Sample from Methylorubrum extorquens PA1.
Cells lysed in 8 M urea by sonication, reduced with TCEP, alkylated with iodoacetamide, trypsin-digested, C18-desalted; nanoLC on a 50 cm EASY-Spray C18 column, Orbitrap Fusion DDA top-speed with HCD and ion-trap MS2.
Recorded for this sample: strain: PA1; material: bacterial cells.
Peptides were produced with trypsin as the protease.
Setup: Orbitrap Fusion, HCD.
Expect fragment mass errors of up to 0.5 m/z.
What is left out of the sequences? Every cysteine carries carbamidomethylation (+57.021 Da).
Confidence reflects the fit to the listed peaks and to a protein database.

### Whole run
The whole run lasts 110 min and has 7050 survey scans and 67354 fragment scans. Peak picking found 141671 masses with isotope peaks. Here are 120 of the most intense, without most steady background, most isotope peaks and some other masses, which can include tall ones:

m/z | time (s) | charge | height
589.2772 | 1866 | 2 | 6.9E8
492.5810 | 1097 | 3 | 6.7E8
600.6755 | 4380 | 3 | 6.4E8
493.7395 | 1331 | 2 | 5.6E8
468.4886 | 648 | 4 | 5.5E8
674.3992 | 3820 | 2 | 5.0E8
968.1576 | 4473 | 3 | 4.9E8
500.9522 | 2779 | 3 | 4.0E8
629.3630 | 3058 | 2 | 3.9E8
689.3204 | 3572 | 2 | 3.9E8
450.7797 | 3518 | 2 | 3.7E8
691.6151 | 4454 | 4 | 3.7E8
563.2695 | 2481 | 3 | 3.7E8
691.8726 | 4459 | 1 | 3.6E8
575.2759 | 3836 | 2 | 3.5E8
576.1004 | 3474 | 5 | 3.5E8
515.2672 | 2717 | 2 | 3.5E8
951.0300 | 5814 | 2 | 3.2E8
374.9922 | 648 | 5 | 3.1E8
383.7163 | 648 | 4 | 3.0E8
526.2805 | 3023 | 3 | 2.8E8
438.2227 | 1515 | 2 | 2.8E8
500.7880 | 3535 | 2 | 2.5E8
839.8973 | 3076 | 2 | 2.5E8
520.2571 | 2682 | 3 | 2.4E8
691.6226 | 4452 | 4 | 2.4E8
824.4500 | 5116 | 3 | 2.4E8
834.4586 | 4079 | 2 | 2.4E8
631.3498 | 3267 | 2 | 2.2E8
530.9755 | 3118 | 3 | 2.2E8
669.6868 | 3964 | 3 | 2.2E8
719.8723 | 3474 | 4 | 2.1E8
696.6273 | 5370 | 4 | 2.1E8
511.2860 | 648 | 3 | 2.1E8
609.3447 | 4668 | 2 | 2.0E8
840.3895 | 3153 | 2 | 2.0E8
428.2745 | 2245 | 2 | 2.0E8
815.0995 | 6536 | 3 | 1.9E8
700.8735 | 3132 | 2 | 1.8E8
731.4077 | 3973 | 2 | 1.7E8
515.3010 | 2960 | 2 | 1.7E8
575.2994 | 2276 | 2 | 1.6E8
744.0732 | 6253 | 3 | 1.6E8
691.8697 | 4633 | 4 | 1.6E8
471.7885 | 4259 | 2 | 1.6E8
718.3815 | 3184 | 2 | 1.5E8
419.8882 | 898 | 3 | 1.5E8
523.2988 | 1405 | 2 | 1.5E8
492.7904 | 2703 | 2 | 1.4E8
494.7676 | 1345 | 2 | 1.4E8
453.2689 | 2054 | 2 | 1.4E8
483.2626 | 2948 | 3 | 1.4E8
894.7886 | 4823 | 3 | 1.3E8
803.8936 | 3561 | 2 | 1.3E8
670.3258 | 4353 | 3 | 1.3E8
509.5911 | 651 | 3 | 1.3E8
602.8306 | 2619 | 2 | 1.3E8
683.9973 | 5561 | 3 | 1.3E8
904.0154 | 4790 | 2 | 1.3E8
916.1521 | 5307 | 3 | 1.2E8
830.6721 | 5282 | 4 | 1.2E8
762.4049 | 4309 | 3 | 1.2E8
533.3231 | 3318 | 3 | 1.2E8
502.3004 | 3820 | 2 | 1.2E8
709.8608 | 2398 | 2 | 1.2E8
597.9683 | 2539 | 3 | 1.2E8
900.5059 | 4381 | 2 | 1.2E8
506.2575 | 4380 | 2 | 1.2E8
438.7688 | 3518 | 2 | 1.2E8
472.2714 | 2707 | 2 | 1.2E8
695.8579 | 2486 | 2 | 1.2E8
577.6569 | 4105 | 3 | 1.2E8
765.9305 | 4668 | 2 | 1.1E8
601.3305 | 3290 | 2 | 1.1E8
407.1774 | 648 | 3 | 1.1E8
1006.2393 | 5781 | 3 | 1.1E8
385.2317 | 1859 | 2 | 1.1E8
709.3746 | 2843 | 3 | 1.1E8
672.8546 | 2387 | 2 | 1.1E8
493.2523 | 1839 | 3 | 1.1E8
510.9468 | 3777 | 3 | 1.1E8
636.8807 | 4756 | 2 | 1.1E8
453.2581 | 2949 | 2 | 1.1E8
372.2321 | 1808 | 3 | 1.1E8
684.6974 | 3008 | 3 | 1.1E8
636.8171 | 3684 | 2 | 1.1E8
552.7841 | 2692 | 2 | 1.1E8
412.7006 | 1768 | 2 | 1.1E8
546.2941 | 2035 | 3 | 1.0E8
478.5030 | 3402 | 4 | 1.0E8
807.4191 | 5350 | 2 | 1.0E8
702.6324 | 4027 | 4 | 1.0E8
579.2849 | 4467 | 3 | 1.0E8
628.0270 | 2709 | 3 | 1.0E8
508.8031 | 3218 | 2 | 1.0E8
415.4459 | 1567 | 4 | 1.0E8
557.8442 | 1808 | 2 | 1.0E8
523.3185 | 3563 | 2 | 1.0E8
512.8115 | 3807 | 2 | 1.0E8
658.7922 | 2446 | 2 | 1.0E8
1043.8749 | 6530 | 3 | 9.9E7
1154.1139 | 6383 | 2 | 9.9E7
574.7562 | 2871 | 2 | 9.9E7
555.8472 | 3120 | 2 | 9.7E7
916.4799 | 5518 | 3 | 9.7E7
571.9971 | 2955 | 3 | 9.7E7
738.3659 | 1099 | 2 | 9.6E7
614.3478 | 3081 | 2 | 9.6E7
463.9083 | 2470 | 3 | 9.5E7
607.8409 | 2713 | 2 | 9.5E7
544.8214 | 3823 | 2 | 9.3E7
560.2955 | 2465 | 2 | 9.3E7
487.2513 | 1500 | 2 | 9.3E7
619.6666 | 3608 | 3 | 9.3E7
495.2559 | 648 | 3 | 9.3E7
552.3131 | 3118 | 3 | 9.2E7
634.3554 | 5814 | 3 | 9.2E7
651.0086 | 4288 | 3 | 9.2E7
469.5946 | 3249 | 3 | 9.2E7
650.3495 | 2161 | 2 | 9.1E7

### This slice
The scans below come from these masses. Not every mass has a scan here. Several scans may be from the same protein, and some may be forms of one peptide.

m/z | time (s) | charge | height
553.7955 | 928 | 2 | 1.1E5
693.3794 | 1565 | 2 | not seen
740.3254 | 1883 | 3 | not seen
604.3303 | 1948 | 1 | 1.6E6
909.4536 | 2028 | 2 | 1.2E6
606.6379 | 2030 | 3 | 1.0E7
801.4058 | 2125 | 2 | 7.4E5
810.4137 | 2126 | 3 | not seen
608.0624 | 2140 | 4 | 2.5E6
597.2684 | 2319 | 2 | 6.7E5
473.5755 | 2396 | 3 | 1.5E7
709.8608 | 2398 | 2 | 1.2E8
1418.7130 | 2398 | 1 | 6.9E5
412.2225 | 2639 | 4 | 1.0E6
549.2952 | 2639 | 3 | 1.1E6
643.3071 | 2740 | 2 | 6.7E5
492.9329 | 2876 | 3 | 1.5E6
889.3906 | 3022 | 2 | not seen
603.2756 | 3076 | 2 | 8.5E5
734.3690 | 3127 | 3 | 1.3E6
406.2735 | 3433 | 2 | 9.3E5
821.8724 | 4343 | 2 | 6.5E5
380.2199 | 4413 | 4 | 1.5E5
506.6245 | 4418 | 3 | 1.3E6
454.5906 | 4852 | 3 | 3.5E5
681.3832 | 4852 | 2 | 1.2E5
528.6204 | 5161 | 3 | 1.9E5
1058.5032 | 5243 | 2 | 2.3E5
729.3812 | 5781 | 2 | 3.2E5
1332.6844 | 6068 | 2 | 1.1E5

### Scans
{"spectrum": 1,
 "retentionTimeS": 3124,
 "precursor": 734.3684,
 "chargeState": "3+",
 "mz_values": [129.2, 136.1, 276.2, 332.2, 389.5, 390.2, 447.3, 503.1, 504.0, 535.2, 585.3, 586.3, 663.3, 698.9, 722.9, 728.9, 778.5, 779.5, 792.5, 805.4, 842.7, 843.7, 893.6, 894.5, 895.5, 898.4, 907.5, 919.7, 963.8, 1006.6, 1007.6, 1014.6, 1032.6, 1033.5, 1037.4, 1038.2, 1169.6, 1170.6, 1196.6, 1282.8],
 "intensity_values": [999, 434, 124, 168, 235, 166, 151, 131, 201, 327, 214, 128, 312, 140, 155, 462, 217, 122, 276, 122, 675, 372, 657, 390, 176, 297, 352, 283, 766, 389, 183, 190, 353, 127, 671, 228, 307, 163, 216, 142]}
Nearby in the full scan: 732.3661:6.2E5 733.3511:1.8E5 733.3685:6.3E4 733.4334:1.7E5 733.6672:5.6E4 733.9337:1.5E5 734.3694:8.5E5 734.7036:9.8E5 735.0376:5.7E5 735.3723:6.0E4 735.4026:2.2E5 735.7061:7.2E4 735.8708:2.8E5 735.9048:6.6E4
Peptide: KFLETGENLYIDDKSCLR (high, 99%)
Fragment annotation: y4 = 535.2, y5 = 663.3, y5++ = 332.2, y6 = 778.5, y7 = 893.6, y7++ = 447.3, y8 = 1006.6, y9 = 1169.6, y9++ = 585.3, y10 = 1282.8, y11++ = 698.9, y14++ = 842.7, y16++ = 963.8, y17++ = 1037.4, b2 = 276.2, b3 = 389.5, b7 = 805.4, b8 = 919.7, b9 = 1032.6, Imm-Y = 136.1, y6 isotope = 779.5, y7 isotope = 894.5, y8 isotope = 1007.6, b9 isotope = 1033.5, y9 isotope = 1170.6

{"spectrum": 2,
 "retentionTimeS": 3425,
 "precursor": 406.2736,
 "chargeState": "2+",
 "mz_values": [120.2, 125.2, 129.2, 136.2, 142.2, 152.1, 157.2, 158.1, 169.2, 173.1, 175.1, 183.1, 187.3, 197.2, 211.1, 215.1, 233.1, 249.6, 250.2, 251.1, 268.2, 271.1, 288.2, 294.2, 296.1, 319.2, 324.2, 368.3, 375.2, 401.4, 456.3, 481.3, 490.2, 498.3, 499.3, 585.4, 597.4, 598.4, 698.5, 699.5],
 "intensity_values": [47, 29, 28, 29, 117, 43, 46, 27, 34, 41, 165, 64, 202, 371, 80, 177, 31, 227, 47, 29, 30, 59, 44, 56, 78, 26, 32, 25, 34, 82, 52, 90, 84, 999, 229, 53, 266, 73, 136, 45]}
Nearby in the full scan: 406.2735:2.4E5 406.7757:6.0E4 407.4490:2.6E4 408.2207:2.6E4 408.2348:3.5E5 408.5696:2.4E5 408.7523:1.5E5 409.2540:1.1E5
Peptide: LTVPLIR (high, 99%)
Fragment annotation: y1 = 175.1, y2 = 288.2, y3 = 401.4, y4 = 498.3, y4++ = 249.6, y5 = 597.4, y6 = 698.5, b2 = 215.1, y1-H2O = 157.2, y2-NH3 = 271.1, y4-NH3 = 481.3, b2-H2O = 197.2, b3-H2O = 296.1, a2 = 187.3, y4 isotope = 499.3, y5 isotope = 598.4, y6 isotope = 699.5

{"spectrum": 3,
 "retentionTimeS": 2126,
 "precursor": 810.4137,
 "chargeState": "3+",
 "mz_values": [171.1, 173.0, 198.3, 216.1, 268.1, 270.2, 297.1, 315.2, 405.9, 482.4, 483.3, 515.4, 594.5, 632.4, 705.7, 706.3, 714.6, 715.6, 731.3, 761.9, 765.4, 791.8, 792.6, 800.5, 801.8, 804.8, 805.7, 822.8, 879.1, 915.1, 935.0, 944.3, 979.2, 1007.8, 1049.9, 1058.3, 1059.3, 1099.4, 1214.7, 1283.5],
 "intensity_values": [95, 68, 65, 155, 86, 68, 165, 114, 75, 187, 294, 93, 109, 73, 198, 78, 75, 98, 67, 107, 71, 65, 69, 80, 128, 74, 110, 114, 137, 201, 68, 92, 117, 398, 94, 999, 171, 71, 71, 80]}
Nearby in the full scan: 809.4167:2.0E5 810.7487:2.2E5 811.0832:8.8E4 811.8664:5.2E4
Peptide: NTVTGEALDVSQGKEGGRDTPAVK (fairly high, 90%)
Fragment annotation: y5 = 515.4, y12 = 1214.7, y12+++ = 405.9, y14++ = 715.6, y17++ = 879.1, y19++ = 979.2, y20++ = 1007.8, y21++ = 1058.3, b2 = 216.1, b3 = 315.2, b23+++ = 761.9, y14-H2O++ = 706.3, b3-H2O = 297.1, y16++ or b17++ = 822.8, prec-H2O+++ = 804.8

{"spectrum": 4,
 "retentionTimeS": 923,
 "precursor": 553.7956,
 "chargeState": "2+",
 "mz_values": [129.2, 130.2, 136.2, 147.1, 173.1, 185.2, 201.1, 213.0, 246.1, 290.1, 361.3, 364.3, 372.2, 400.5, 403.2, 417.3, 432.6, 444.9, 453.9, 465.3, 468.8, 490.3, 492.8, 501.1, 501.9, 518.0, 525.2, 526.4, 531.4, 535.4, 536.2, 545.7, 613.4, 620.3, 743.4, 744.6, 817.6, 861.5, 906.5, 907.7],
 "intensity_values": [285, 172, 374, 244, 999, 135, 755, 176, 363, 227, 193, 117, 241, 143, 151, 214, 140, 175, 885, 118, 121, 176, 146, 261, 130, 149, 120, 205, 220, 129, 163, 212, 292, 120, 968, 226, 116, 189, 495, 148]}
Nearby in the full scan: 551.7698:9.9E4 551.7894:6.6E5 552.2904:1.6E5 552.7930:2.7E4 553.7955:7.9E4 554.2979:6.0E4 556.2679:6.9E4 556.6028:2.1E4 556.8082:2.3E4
Peptide: TVYPDREVK (high, 98%)
Fragment annotation: y1 = 147.1, y2 = 246.1, y4 = 531.4, y6 = 743.4, y6++ = 372.2, y7 = 906.5, y7++ = 453.9, b2 = 201.1, b3 = 364.3, b7 = 861.5, y1-H2O = 129.2, a2 = 173.1, Imm-Y = 136.2, y6 isotope = 744.6, y7 isotope = 907.7

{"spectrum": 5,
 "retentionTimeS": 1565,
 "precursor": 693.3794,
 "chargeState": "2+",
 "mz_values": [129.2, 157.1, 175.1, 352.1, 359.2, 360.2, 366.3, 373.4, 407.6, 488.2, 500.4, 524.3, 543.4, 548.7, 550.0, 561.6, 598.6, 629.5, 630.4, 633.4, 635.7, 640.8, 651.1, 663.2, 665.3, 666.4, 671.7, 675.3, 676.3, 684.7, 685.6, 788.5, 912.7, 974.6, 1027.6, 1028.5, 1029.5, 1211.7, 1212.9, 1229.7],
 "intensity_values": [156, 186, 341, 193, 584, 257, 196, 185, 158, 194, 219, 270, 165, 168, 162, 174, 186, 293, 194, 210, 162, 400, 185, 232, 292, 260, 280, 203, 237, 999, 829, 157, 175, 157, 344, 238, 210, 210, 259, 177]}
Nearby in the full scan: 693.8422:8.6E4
Peptide: RTVAAVQGEDALR (high, 99%)
Fragment annotation: y1 = 175.1, y3 = 359.2, y7 = 788.5, y12 = 1229.7, b6 = 598.6, b9 = 912.7, b10 = 1027.6, b11++ = 550.0, b12 = 1211.7, y1-H2O = 157.1, a1 = 129.2, prec-H2O++ = 684.7, b10 isotope = 1028.5

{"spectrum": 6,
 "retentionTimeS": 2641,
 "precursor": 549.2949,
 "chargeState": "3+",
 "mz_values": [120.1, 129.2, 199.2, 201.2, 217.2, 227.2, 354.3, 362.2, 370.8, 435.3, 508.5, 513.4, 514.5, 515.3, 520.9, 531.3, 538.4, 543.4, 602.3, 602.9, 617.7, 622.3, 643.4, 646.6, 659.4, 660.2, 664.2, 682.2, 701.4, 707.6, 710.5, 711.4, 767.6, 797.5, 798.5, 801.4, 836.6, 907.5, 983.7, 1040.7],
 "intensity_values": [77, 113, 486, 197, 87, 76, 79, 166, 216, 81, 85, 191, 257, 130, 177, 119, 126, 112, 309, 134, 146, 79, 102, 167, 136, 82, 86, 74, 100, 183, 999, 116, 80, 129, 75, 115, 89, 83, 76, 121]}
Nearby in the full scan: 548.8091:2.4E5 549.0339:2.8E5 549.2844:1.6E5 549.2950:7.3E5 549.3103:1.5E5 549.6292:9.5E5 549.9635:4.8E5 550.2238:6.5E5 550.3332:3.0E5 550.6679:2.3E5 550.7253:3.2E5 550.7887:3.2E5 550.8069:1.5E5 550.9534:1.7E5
Peptide: LLTDYGFEGHPLRK (high, 99%)
Fragment annotation: y4 = 513.4, y6 = 707.6, y6++ = 354.3, y7 = 836.6, y8 = 983.7, y9 = 1040.7, y9++ = 520.9, y10++ = 602.3, y12++ = 710.5, b2 = 227.2, y1-H2O = 129.2, y12-H2O++ = 701.4, a2 = 199.2, prec-H2O+++ = 543.4, Imm-F = 120.1

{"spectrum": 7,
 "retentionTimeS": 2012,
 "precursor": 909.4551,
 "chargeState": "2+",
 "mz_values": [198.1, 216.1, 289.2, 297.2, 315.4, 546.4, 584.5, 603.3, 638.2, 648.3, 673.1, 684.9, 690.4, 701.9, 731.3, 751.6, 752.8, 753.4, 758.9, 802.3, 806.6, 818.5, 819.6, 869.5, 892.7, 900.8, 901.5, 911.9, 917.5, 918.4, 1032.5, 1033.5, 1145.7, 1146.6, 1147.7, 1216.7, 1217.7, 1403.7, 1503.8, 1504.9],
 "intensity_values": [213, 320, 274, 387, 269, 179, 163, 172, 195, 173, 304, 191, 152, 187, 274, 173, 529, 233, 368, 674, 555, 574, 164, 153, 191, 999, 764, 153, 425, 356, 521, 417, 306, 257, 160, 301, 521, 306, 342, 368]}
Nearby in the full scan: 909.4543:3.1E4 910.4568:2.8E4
Relative to scan 3, the neutral mass is about 611.32 Da lighter. Shared peaks include scan 3's b2 and b3. Shifted by that mass, divided by the ion's charge: that scan's y12 to 603.3 (y6 here), y20++ to 701.9 (y14++ here), y21++ to 752.8 (y15++ here).
Peptide: NTVTGEALDVSQGKEGGR (high, 99%)
Fragment annotation: y3 = 289.2, y5 = 546.4, y6 = 603.3, y7 = 731.3, y8 = 818.5, y9 = 917.5, y10 = 1032.5, y11 = 1145.7, y12 = 1216.7, y14++ = 701.9, y15 = 1503.8, y15++ = 752.8, y16++ = 802.3, b2 = 216.1, b3 = 315.4, b9 = 901.5, b2-H2O = 198.1, b3-H2O = 297.2, prec-H2O++ = 900.8, y8 isotope = 819.6, y10 isotope = 1033.5, y11 isotope = 1146.6, y15 isotope = 1504.9

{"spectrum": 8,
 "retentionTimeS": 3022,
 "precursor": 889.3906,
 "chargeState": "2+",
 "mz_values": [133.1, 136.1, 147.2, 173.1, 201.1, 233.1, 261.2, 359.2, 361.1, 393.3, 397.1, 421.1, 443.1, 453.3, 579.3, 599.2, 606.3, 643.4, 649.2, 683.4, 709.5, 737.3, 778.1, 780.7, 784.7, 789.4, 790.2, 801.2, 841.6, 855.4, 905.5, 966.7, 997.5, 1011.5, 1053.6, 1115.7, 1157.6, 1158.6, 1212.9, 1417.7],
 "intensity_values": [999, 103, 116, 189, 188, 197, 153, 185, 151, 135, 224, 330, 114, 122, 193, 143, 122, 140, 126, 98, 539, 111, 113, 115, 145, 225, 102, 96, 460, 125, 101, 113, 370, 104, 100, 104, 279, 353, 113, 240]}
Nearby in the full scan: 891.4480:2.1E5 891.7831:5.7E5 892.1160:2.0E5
Peptide: SLCPYCGVGCQVSYK (high, 99%)
Fragment annotation: y1 = 147.2, y3 = 397.1, y7 = 841.6, y7++ = 421.1, y9 = 997.5, y10 = 1157.6, y10++ = 579.3, y12 = 1417.7, y12++ = 709.5, y13++ = 789.4, b2 = 201.1, b3 = 361.1, y5-H2O = 606.3, a2 = 173.1, Imm-Y = 136.1

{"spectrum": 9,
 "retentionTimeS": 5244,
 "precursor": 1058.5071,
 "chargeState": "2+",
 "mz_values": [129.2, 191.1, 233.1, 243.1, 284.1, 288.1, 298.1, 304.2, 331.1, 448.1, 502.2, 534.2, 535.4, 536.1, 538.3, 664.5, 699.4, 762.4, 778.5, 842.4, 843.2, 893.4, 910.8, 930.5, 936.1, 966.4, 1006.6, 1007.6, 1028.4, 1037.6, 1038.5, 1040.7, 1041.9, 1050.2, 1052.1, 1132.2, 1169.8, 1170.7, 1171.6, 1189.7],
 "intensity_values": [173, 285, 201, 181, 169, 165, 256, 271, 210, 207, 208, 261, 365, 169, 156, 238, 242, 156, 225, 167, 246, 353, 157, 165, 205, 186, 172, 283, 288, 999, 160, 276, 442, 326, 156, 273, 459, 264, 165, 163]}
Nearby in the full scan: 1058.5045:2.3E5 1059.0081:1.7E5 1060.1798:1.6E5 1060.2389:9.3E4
Compared with scan 1, this peptide measures about 85.08 Da lighter. Recurring here: scan 1's y4, y6, y7, y8, y9 and y14++. Shifted by that mass: that scan's b2 to 191.1 (b1 here), b3 to 304.2 (b2 here).
Peptide: (+43.01)-FLETGENLYIDDKSCLR (fairly high, 85%); or something unlisted (very low, 15%)
Fragment annotation: y2 = 288.1, y3 = 448.1, y4 = 535.4, y6 = 778.5, y7 = 893.4, y8 = 1006.6, y9 = 1169.8, y14++ = 842.4, b1 = 191.1, b2 = 304.2, b4 = 534.2, b8-NH3 = 930.5, y9 isotope = 1170.7

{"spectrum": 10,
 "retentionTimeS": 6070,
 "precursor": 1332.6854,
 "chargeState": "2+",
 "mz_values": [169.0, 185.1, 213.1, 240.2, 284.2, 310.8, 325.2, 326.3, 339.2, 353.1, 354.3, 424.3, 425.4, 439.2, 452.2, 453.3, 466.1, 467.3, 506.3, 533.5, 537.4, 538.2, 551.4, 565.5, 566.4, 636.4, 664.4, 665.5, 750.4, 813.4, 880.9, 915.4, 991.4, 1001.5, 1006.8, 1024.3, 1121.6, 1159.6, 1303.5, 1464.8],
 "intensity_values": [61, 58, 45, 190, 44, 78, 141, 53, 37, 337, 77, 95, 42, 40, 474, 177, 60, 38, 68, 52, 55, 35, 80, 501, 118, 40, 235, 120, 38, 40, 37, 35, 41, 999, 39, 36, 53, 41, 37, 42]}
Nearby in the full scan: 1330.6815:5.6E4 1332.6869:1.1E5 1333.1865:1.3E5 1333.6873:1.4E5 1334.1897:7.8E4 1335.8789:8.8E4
Peptide: IVPAAIVPPDEVPDDEFPMVLSTGR (low, 60%); or something unlisted (low, 40%)
Fragment annotation: y5 = 533.5, b2 = 213.1, b5 = 452.2, b6 = 565.5, b7 = 664.4, a2 = 185.1, a4 = 353.1, a5 = 424.3, a6 = 537.4, a7 = 636.4, b5 isotope = 453.3, b6 isotope = 566.4, b7 isotope = 665.5

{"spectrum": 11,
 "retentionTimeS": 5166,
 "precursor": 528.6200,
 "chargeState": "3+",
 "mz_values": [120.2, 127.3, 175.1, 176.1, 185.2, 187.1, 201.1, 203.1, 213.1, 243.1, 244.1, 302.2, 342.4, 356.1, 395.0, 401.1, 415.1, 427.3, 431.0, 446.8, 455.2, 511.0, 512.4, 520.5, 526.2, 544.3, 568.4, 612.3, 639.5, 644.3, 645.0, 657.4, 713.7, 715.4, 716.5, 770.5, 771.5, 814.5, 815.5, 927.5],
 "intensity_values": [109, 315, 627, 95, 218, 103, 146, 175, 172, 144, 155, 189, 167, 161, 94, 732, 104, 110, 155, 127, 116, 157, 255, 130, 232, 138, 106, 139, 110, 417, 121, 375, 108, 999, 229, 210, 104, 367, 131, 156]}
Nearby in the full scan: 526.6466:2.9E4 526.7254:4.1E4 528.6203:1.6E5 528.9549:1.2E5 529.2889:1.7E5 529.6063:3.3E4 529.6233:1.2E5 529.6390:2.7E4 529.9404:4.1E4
Peptide: AMVLELLVADQPER (high, 99%)
Fragment annotation: y1 = 175.1, y3 = 401.1, y5 = 644.3, y6 = 715.4, y7 = 814.5, y8 = 927.5, b2 = 203.1, b3 = 302.2, b5 = 544.3, b6 = 657.4, b7 = 770.5, y8-H2O++ = 455.2, b2-H2O = 185.2, b5-H2O = 526.2, y6 isotope = 716.5, b7 isotope = 771.5, y7 isotope = 815.5

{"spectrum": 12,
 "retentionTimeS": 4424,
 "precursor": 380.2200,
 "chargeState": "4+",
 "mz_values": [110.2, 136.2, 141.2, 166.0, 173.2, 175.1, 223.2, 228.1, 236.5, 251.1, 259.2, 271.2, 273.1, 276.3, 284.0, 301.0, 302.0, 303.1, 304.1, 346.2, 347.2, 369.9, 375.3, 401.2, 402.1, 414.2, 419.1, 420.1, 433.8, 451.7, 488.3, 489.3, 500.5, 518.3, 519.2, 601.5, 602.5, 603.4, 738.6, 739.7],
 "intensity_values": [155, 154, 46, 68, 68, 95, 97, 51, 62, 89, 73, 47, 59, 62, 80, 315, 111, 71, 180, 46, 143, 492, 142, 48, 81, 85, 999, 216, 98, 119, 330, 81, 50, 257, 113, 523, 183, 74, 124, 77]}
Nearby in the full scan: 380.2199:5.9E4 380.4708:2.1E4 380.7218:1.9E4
Peptide: RFDVVYHLLSLR (high, 99%)
Fragment annotation: y1 = 175.1, y3 = 375.3, y4 = 488.3, y5 = 601.5, y6 = 738.6, y6++ = 369.9, y7++ = 451.7, b2 = 304.1, b3 = 419.1, b4 = 518.3, y2-NH3 = 271.2, b3-H2O = 401.2, b3-NH3 = 402.1, a2 = 276.3, Imm-H = 110.2, Imm-Y = 136.2, b3 isotope = 420.1, y4 isotope = 489.3, b4 isotope = 519.2, y5 isotope = 602.5, y6 isotope = 739.7

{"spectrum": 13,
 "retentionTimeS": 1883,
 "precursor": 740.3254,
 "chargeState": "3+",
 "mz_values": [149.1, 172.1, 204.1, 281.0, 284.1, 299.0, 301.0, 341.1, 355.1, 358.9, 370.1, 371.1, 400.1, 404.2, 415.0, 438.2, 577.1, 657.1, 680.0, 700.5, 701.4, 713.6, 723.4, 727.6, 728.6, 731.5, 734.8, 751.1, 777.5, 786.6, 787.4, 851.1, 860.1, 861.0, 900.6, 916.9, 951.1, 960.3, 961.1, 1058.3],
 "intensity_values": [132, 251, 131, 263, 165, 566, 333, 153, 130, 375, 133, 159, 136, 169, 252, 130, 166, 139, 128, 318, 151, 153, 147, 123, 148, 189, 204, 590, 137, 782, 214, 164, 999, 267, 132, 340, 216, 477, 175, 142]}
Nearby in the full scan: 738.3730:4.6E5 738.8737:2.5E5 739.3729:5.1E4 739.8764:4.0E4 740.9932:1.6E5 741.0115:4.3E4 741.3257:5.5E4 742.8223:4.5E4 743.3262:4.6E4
Peptide: NGESLFATSCSGCHGHLAEGK (high, 99%)
Fragment annotation: y2 = 204.1, y4 = 404.2, y11++ = 577.1, y12++ = 657.1, y12+++ = 438.2, y13++ = 700.5, y14++ = 751.1, y15++ = 786.6, y16++ = 860.1, y17++ = 916.9, y18++ = 960.3, b2 = 172.1, b3 = 301.0, y15-H2O++ = 777.5, y18-H2O++ = 951.1, b3-NH3 = 284.1, b4-H2O = 370.1, b4-NH3 = 371.1

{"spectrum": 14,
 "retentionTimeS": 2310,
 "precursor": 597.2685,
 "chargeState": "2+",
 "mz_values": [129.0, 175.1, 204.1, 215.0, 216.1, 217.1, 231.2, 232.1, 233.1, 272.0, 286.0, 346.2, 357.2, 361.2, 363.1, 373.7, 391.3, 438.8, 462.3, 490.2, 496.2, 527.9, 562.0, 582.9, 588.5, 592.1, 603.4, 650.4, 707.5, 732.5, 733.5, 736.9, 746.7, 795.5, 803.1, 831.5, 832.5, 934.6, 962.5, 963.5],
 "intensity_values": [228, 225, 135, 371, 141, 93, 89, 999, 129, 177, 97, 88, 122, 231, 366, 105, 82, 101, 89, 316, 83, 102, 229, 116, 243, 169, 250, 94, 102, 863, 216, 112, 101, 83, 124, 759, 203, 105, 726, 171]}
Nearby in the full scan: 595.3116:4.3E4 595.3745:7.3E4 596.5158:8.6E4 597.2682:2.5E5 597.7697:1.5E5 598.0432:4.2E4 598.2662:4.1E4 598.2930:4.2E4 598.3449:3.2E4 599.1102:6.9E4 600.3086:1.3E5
Peptide: ACMVEIEGER (high, 99%)
Fragment annotation: y1 = 175.1, y3 = 361.2, y4 = 490.2, y5 = 603.4, y6 = 732.5, y7 = 831.5, y8 = 962.5, y9++ = 562.0, b2 = 232.1, b3 = 363.1, b4 = 462.3, a2 = 204.1, prec-H2O++ = 588.5, y6 isotope = 733.5, y7 isotope = 832.5, y8 isotope = 963.5

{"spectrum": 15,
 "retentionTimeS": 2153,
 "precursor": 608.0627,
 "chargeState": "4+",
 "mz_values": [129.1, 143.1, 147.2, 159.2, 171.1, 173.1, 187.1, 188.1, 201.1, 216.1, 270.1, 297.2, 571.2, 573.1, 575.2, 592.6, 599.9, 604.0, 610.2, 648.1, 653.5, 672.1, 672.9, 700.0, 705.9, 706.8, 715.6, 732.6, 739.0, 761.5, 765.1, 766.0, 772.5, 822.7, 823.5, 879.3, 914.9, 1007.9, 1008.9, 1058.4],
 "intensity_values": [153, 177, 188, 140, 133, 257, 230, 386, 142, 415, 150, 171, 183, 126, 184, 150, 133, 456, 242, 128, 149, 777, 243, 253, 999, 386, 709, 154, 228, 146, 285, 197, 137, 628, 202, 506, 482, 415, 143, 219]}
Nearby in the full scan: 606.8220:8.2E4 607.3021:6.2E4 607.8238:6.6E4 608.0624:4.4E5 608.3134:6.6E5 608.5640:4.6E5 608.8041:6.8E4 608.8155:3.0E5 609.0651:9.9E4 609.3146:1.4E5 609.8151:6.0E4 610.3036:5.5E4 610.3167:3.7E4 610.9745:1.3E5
The same neutral mass as scan 3, at another charge and at about the same time. Recurring here: that scan's b2, y14++, y17++, y20++ and y21++.
Peptide: NTVTGEALDVSQGKEGGRDTPAVK (high, 99%)
Fragment annotation: y1 = 147.2, y3++ = 159.2, y13++ = 672.1, y14++ = 715.6, y15++ = 765.1, y17++ = 879.3, y18++ = 914.9, y18+++ = 610.2, y20++ = 1007.9, y21++ = 1058.4, y21+++ = 705.9, y22+++ = 739.0, y23+++ = 772.5, b2 = 216.1, y1-H2O = 129.1, b3-H2O = 297.2, a2 = 188.1, y16++ or b17++ = 822.7

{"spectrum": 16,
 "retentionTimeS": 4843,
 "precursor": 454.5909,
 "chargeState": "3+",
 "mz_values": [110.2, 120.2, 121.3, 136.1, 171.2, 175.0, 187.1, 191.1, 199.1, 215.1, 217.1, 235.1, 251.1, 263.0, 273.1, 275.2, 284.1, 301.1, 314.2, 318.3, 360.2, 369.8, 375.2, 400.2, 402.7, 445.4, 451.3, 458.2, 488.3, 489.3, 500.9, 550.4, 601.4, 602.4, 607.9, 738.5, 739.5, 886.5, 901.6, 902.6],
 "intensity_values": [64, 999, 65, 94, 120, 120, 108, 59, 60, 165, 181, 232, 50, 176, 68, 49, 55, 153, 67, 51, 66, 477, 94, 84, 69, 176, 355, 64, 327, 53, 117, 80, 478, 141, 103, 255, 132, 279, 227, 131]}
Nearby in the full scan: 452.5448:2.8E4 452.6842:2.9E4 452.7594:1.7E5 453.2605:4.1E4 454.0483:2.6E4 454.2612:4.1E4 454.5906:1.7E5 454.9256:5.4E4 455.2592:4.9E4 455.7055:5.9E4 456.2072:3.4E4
Against scan 12, the neutral mass is about 156.10 Da lighter. Shared peaks include that scan's y1, y3, y4, y5, y6, y6++ and y7++. Shifted by that mass: that scan's b3 to 263.0 (b2 here).
Peptide: FDVVYHLLSLR (high, 99%)
Fragment annotation: y1 = 175.0, y3 = 375.2, y4 = 488.3, y5 = 601.4, y5++ = 301.1, y6 = 738.5, y6++ = 369.8, y7 = 901.6, y7++ = 451.3, y8++ = 500.9, y9++ = 550.4, y10++ = 607.9, b2 = 263.0, a2 = 235.1, Imm-H = 110.2, Imm-F = 120.2, Imm-Y = 136.1, y4 isotope = 489.3, y5 isotope = 602.4, y6 isotope = 739.5, y7 isotope = 902.6

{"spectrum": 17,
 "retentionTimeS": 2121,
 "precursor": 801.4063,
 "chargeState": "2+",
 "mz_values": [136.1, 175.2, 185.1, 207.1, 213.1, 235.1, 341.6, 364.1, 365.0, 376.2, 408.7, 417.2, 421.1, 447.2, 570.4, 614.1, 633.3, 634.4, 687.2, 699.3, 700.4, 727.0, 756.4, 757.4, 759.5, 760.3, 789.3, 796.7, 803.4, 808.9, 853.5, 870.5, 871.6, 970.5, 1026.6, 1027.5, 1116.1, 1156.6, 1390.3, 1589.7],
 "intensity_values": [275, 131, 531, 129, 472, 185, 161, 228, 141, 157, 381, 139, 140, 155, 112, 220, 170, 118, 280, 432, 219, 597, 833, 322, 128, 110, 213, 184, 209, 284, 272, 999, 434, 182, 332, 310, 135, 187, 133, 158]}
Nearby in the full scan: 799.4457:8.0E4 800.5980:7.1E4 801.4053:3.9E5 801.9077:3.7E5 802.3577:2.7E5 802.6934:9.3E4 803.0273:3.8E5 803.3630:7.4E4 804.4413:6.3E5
Peptide: IVYAEGVNGPANQNR (high, 99%)
Fragment annotation: y1 = 175.2, y3 = 417.2, y6 = 699.3, y7 = 756.4, y8 = 870.5, y10 = 1026.6, y12++ = 614.1, b2 = 213.1, b3 = 376.2, b4 = 447.2, b6 = 633.3, a2 = 185.1, Imm-Y = 136.1, y6 isotope = 700.4, y7 isotope = 757.4, y8 isotope = 871.6

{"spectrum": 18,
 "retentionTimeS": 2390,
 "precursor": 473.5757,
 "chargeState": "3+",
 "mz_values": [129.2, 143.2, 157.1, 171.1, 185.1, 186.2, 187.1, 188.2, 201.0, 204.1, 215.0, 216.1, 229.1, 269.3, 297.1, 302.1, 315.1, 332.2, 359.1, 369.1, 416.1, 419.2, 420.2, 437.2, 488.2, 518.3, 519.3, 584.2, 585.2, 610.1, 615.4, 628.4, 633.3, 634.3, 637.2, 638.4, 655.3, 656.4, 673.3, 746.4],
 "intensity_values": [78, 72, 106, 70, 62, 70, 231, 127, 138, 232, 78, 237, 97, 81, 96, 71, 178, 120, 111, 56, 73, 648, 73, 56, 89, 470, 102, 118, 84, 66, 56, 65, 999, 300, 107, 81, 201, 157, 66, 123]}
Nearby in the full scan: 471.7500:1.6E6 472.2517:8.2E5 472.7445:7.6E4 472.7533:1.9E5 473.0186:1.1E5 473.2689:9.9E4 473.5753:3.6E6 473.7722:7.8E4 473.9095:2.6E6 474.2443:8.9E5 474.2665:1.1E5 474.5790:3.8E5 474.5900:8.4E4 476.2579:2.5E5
Relative to scan 7, the neutral mass is about 399.19 Da lighter. Recurring here: that scan's b2 and b3. Shifted by that mass: that scan's y6 to 204.1 (y2 here), y7 to 332.2 (y3 here), y8 to 419.2 (y4 here), y9 to 518.3 (y5 here), y10 to 633.3 (y6 here).
Peptide: NTVTGEALDVSQGK (high, 99%)
Fragment annotation: y2 = 204.1, y3 = 332.2, y4 = 419.2, y5 = 518.3, y6 = 633.3, y7 = 746.4, b2 = 216.1, b3 = 315.1, b4 = 416.1, b7 = 673.3, b13++ = 637.2, y1-H2O = 129.2, y2-NH3 = 187.1, y6-H2O = 615.4, b3-H2O = 297.1, b6-H2O = 584.2, b7-H2O = 655.3, y4 isotope = 420.2, y5 isotope = 519.3, y6 isotope = 634.3

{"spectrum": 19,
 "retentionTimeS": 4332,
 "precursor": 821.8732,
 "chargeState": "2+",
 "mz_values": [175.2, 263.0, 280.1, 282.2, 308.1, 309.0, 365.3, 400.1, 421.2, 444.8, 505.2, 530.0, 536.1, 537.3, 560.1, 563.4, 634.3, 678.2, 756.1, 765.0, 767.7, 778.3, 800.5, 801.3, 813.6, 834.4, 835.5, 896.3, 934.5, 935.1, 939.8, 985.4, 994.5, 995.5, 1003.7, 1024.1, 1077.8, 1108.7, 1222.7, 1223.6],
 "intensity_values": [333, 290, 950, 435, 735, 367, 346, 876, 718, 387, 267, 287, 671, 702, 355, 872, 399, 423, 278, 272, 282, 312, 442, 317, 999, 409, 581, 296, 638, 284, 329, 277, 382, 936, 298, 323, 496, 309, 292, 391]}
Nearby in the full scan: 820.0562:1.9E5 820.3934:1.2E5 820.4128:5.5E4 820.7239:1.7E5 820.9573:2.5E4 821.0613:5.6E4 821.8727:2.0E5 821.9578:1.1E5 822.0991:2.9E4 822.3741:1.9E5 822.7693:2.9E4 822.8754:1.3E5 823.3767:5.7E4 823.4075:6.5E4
Peptide: CFIDICGVDYPQR (high, 99%)
Fragment annotation: y1 = 175.2, y3 = 400.1, y4 = 563.4, y5 = 678.2, y7 = 834.4, y8 = 994.5, y10 = 1222.7, b2 = 308.1, b3 = 421.2, b4 = 536.1, a2 = 280.1

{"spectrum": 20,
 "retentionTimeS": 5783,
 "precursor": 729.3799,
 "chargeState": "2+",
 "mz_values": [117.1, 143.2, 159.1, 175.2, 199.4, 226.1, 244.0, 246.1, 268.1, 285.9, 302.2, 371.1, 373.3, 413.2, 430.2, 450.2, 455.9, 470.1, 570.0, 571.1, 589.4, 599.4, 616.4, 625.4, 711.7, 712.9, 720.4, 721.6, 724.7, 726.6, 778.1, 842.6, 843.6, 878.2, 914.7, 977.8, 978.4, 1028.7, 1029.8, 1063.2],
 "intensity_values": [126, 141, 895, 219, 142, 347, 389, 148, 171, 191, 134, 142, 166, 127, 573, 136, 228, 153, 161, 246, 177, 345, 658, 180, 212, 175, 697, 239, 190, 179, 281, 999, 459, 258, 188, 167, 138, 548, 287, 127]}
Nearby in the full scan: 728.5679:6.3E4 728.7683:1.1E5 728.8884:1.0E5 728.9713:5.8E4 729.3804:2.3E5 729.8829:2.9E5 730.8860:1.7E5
Peptide: QDWWIIQELAR (high, 99%)
Fragment annotation: y1 = 175.2, y2 = 246.1, y5 = 616.4, y7 = 842.6, y8 = 1028.7, b2 = 244.0, b3 = 430.2, b2-H2O = 226.1, b3-NH3 = 413.2, prec-H2O++ = 720.4, Imm-W = 159.1, y7 isotope = 843.6, y8 isotope = 1029.8

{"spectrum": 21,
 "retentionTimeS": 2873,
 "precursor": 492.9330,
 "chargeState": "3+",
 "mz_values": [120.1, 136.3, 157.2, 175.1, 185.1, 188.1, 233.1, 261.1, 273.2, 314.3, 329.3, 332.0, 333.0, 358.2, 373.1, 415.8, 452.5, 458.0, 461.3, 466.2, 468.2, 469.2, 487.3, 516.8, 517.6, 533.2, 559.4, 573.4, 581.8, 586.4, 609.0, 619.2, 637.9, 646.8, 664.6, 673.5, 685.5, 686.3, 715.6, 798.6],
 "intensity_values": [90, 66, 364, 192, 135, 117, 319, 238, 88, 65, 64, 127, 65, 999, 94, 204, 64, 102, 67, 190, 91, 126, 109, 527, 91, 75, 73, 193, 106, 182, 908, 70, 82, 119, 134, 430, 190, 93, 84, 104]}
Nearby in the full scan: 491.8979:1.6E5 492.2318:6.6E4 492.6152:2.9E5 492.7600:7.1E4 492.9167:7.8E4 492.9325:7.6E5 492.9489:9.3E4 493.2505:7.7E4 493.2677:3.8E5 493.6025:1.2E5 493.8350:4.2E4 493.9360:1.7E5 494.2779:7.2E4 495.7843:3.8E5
Peptide: MEAITTN(+0.98)GITLRR (high, 99%)
Fragment annotation: y1 = 175.1, y4++ = 273.2, y6 = 715.6, y6++ = 358.2, y7++ = 415.8, y8++ = 466.2, y9++ = 516.8, y10++ = 573.4, y11++ = 609.0, y12++ = 673.5, b2 = 261.1, b3 = 332.0, y1-H2O = 157.2, a2 = 233.1, prec-H2O+++ = 487.3

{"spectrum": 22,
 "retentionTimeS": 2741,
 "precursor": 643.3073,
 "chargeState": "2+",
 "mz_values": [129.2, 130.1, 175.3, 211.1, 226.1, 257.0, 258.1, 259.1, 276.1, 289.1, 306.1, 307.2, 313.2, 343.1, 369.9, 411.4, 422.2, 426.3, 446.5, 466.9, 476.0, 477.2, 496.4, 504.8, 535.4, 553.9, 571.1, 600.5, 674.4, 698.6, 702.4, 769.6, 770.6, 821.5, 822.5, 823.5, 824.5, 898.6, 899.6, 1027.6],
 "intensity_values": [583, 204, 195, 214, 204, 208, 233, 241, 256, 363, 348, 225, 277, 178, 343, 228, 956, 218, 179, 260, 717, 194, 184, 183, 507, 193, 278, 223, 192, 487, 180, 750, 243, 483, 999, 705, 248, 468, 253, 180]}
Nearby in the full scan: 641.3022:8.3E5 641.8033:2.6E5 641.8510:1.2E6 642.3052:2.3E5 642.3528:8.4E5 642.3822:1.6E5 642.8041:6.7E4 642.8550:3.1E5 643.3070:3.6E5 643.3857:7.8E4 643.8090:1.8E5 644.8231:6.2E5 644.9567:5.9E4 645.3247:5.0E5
Peptide: GSNEEAYLFQK (high, 99%)
Fragment annotation: y3 = 422.2, y4 = 535.4, y5 = 698.6, y6 = 769.6, y7 = 898.6, y8 = 1027.6, b3 = 259.1, y1-H2O = 129.2, b6-NH3 or y9++ = 571.1, y6 isotope = 770.6, y7 isotope = 899.6

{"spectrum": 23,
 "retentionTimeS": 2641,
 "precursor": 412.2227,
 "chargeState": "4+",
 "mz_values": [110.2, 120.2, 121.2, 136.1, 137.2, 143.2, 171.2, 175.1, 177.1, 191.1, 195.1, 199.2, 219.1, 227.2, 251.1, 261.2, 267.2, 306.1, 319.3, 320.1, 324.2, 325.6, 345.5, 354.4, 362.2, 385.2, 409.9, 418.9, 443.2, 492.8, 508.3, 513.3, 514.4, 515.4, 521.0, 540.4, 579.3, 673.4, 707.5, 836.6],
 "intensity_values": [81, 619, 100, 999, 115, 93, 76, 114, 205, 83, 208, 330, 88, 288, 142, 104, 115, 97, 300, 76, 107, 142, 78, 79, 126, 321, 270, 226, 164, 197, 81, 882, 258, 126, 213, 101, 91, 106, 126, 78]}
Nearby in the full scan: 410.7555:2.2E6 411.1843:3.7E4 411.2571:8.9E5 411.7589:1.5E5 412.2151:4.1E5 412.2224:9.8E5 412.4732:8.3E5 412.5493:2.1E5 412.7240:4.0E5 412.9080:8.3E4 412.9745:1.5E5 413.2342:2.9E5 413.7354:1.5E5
The same neutral mass as scan 6, at another charge and at about the same time. The peaks in common include that scan's b2, y4, y6, y6++, y7 and y9++.
Peptide: LLTDYGFEGHPLRK (high, 99%)
Fragment annotation: y4 = 513.3, y6 = 707.5, y6++ = 354.4, y7 = 836.6, y7++ = 418.9, y9++ = 521.0, b2 = 227.2, b4 = 443.2, y7-H2O++ = 409.9, a2 = 199.2, Imm-H = 110.2, Imm-F = 120.2, Imm-Y = 136.1, y4 isotope = 514.4

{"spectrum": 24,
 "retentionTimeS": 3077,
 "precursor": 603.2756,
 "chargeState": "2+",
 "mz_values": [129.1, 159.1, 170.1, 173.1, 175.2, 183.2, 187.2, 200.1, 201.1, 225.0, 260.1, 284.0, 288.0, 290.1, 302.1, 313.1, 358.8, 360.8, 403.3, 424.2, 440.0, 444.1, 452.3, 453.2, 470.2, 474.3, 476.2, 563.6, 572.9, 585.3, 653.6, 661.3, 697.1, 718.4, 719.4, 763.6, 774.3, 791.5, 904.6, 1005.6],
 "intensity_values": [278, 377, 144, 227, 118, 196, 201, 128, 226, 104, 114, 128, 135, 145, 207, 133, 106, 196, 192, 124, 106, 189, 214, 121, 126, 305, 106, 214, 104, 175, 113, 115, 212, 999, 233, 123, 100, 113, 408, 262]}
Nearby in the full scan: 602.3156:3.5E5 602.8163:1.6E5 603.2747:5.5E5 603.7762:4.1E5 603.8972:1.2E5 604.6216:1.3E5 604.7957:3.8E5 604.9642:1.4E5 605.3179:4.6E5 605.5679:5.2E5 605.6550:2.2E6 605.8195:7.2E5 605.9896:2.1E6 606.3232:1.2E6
Peptide: EATWDEALDR (high, 99%)
Fragment annotation: y1 = 175.2, y2 = 290.1, y3 = 403.3, y4 = 474.3, y6 = 718.4, y7 = 904.6, y8 = 1005.6, b2 = 201.1, b3 = 302.1, b2-H2O = 183.2, b3-H2O = 284.0, b4-H2O = 470.2, a2 = 173.1, b5-H2O or y5-H2O = 585.3, Imm-W = 159.1, y6 isotope = 719.4

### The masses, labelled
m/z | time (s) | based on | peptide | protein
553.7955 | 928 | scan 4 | TVYPDREVK | fdh1A
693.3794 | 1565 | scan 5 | RTVAAVQGEDALR | nuoC
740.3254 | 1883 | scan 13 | NGESLFATSCSGCHGHLAEGK | mxaG
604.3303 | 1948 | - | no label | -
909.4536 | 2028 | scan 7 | NTVTGEALDVSQGKEGGR | mxaG
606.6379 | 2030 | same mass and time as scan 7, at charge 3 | NTVTGEALDVSQGKEGGR | mxaG
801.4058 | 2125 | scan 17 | IVYAEGVNGPANQNR | fdh1A
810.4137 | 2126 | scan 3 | NTVTGEALDVSQGKEGGRDTPAVK | mxaG
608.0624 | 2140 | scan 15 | NTVTGEALDVSQGKEGGRDTPAVK | mxaG
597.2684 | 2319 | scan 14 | ACMVEIEGER | fdh1A
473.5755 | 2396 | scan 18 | NTVTGEALDVSQGK | mxaG
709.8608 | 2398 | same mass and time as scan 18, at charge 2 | NTVTGEALDVSQGK | mxaG
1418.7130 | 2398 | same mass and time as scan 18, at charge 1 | NTVTGEALDVSQGK | mxaG
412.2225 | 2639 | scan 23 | LLTDYGFEGHPLRK | nuoC
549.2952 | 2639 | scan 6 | LLTDYGFEGHPLRK | nuoC
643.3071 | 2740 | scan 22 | GSNEEAYLFQK | fdh1A
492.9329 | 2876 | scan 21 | MEAITTN(+0.98)GITLRR | nuoC
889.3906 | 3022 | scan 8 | SLCPYCGVGCQVSYK | fdh1A
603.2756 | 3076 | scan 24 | EATWDEALDR | fdh1A
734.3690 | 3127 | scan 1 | KFLETGENLYIDDKSCLR | mxaG
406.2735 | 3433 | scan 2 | LTVPLIR | fdh1A
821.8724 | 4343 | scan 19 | CFIDICGVDYPQR | nuoC
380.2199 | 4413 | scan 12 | RFDVVYHLLSLR | nuoC
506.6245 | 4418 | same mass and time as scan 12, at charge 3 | RFDVVYHLLSLR | nuoC
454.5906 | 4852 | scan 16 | FDVVYHLLSLR | nuoC
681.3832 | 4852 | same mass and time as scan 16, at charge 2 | FDVVYHLLSLR | nuoC
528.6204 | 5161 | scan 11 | AMVLELLVADQPER | fdh1A
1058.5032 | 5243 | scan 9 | (+43.01)-FLETGENLYIDDKSCLR | mxaG
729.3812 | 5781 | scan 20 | QDWWIIQELAR | fdh1A
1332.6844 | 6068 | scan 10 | IVPAAIVPPDEVPDDEFPMVLSTGR (uncertain) | fdh1A, if the peptide is right

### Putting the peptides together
- Scans 1, 3, 7, 9, 13, 15 and 18: 6 peptides of Cytochrome c-L (mxaG, A0A2N9AKP1, Methylorubrum extorquens). These scans cover residues 47-109 of its 205 residues.
- Scans 2, 4, 8, 11, 14, 17, 20, 22 and 24: 9 peptides of Tungsten-containing formate dehydrogenase, alpha subunit (fdh1A, A0A2N9AIY3, Methylorubrum extorquens). These scans cover residues 117-126, 154-167, 284-307, 313-327, 345-351, 374-383, 408-418 and 773-783 of its 989 residues. Scan 10 may belong here too.
- Scans 5, 6, 12, 16, 19, 21 and 23: 6 peptides of NADH-quinone oxidoreductase subunit C (nuoC, A9W1N1, Methylorubrum extorquens). These scans cover residues 1-25, 75-87, 90-101 and 152-165 of its 219 residues.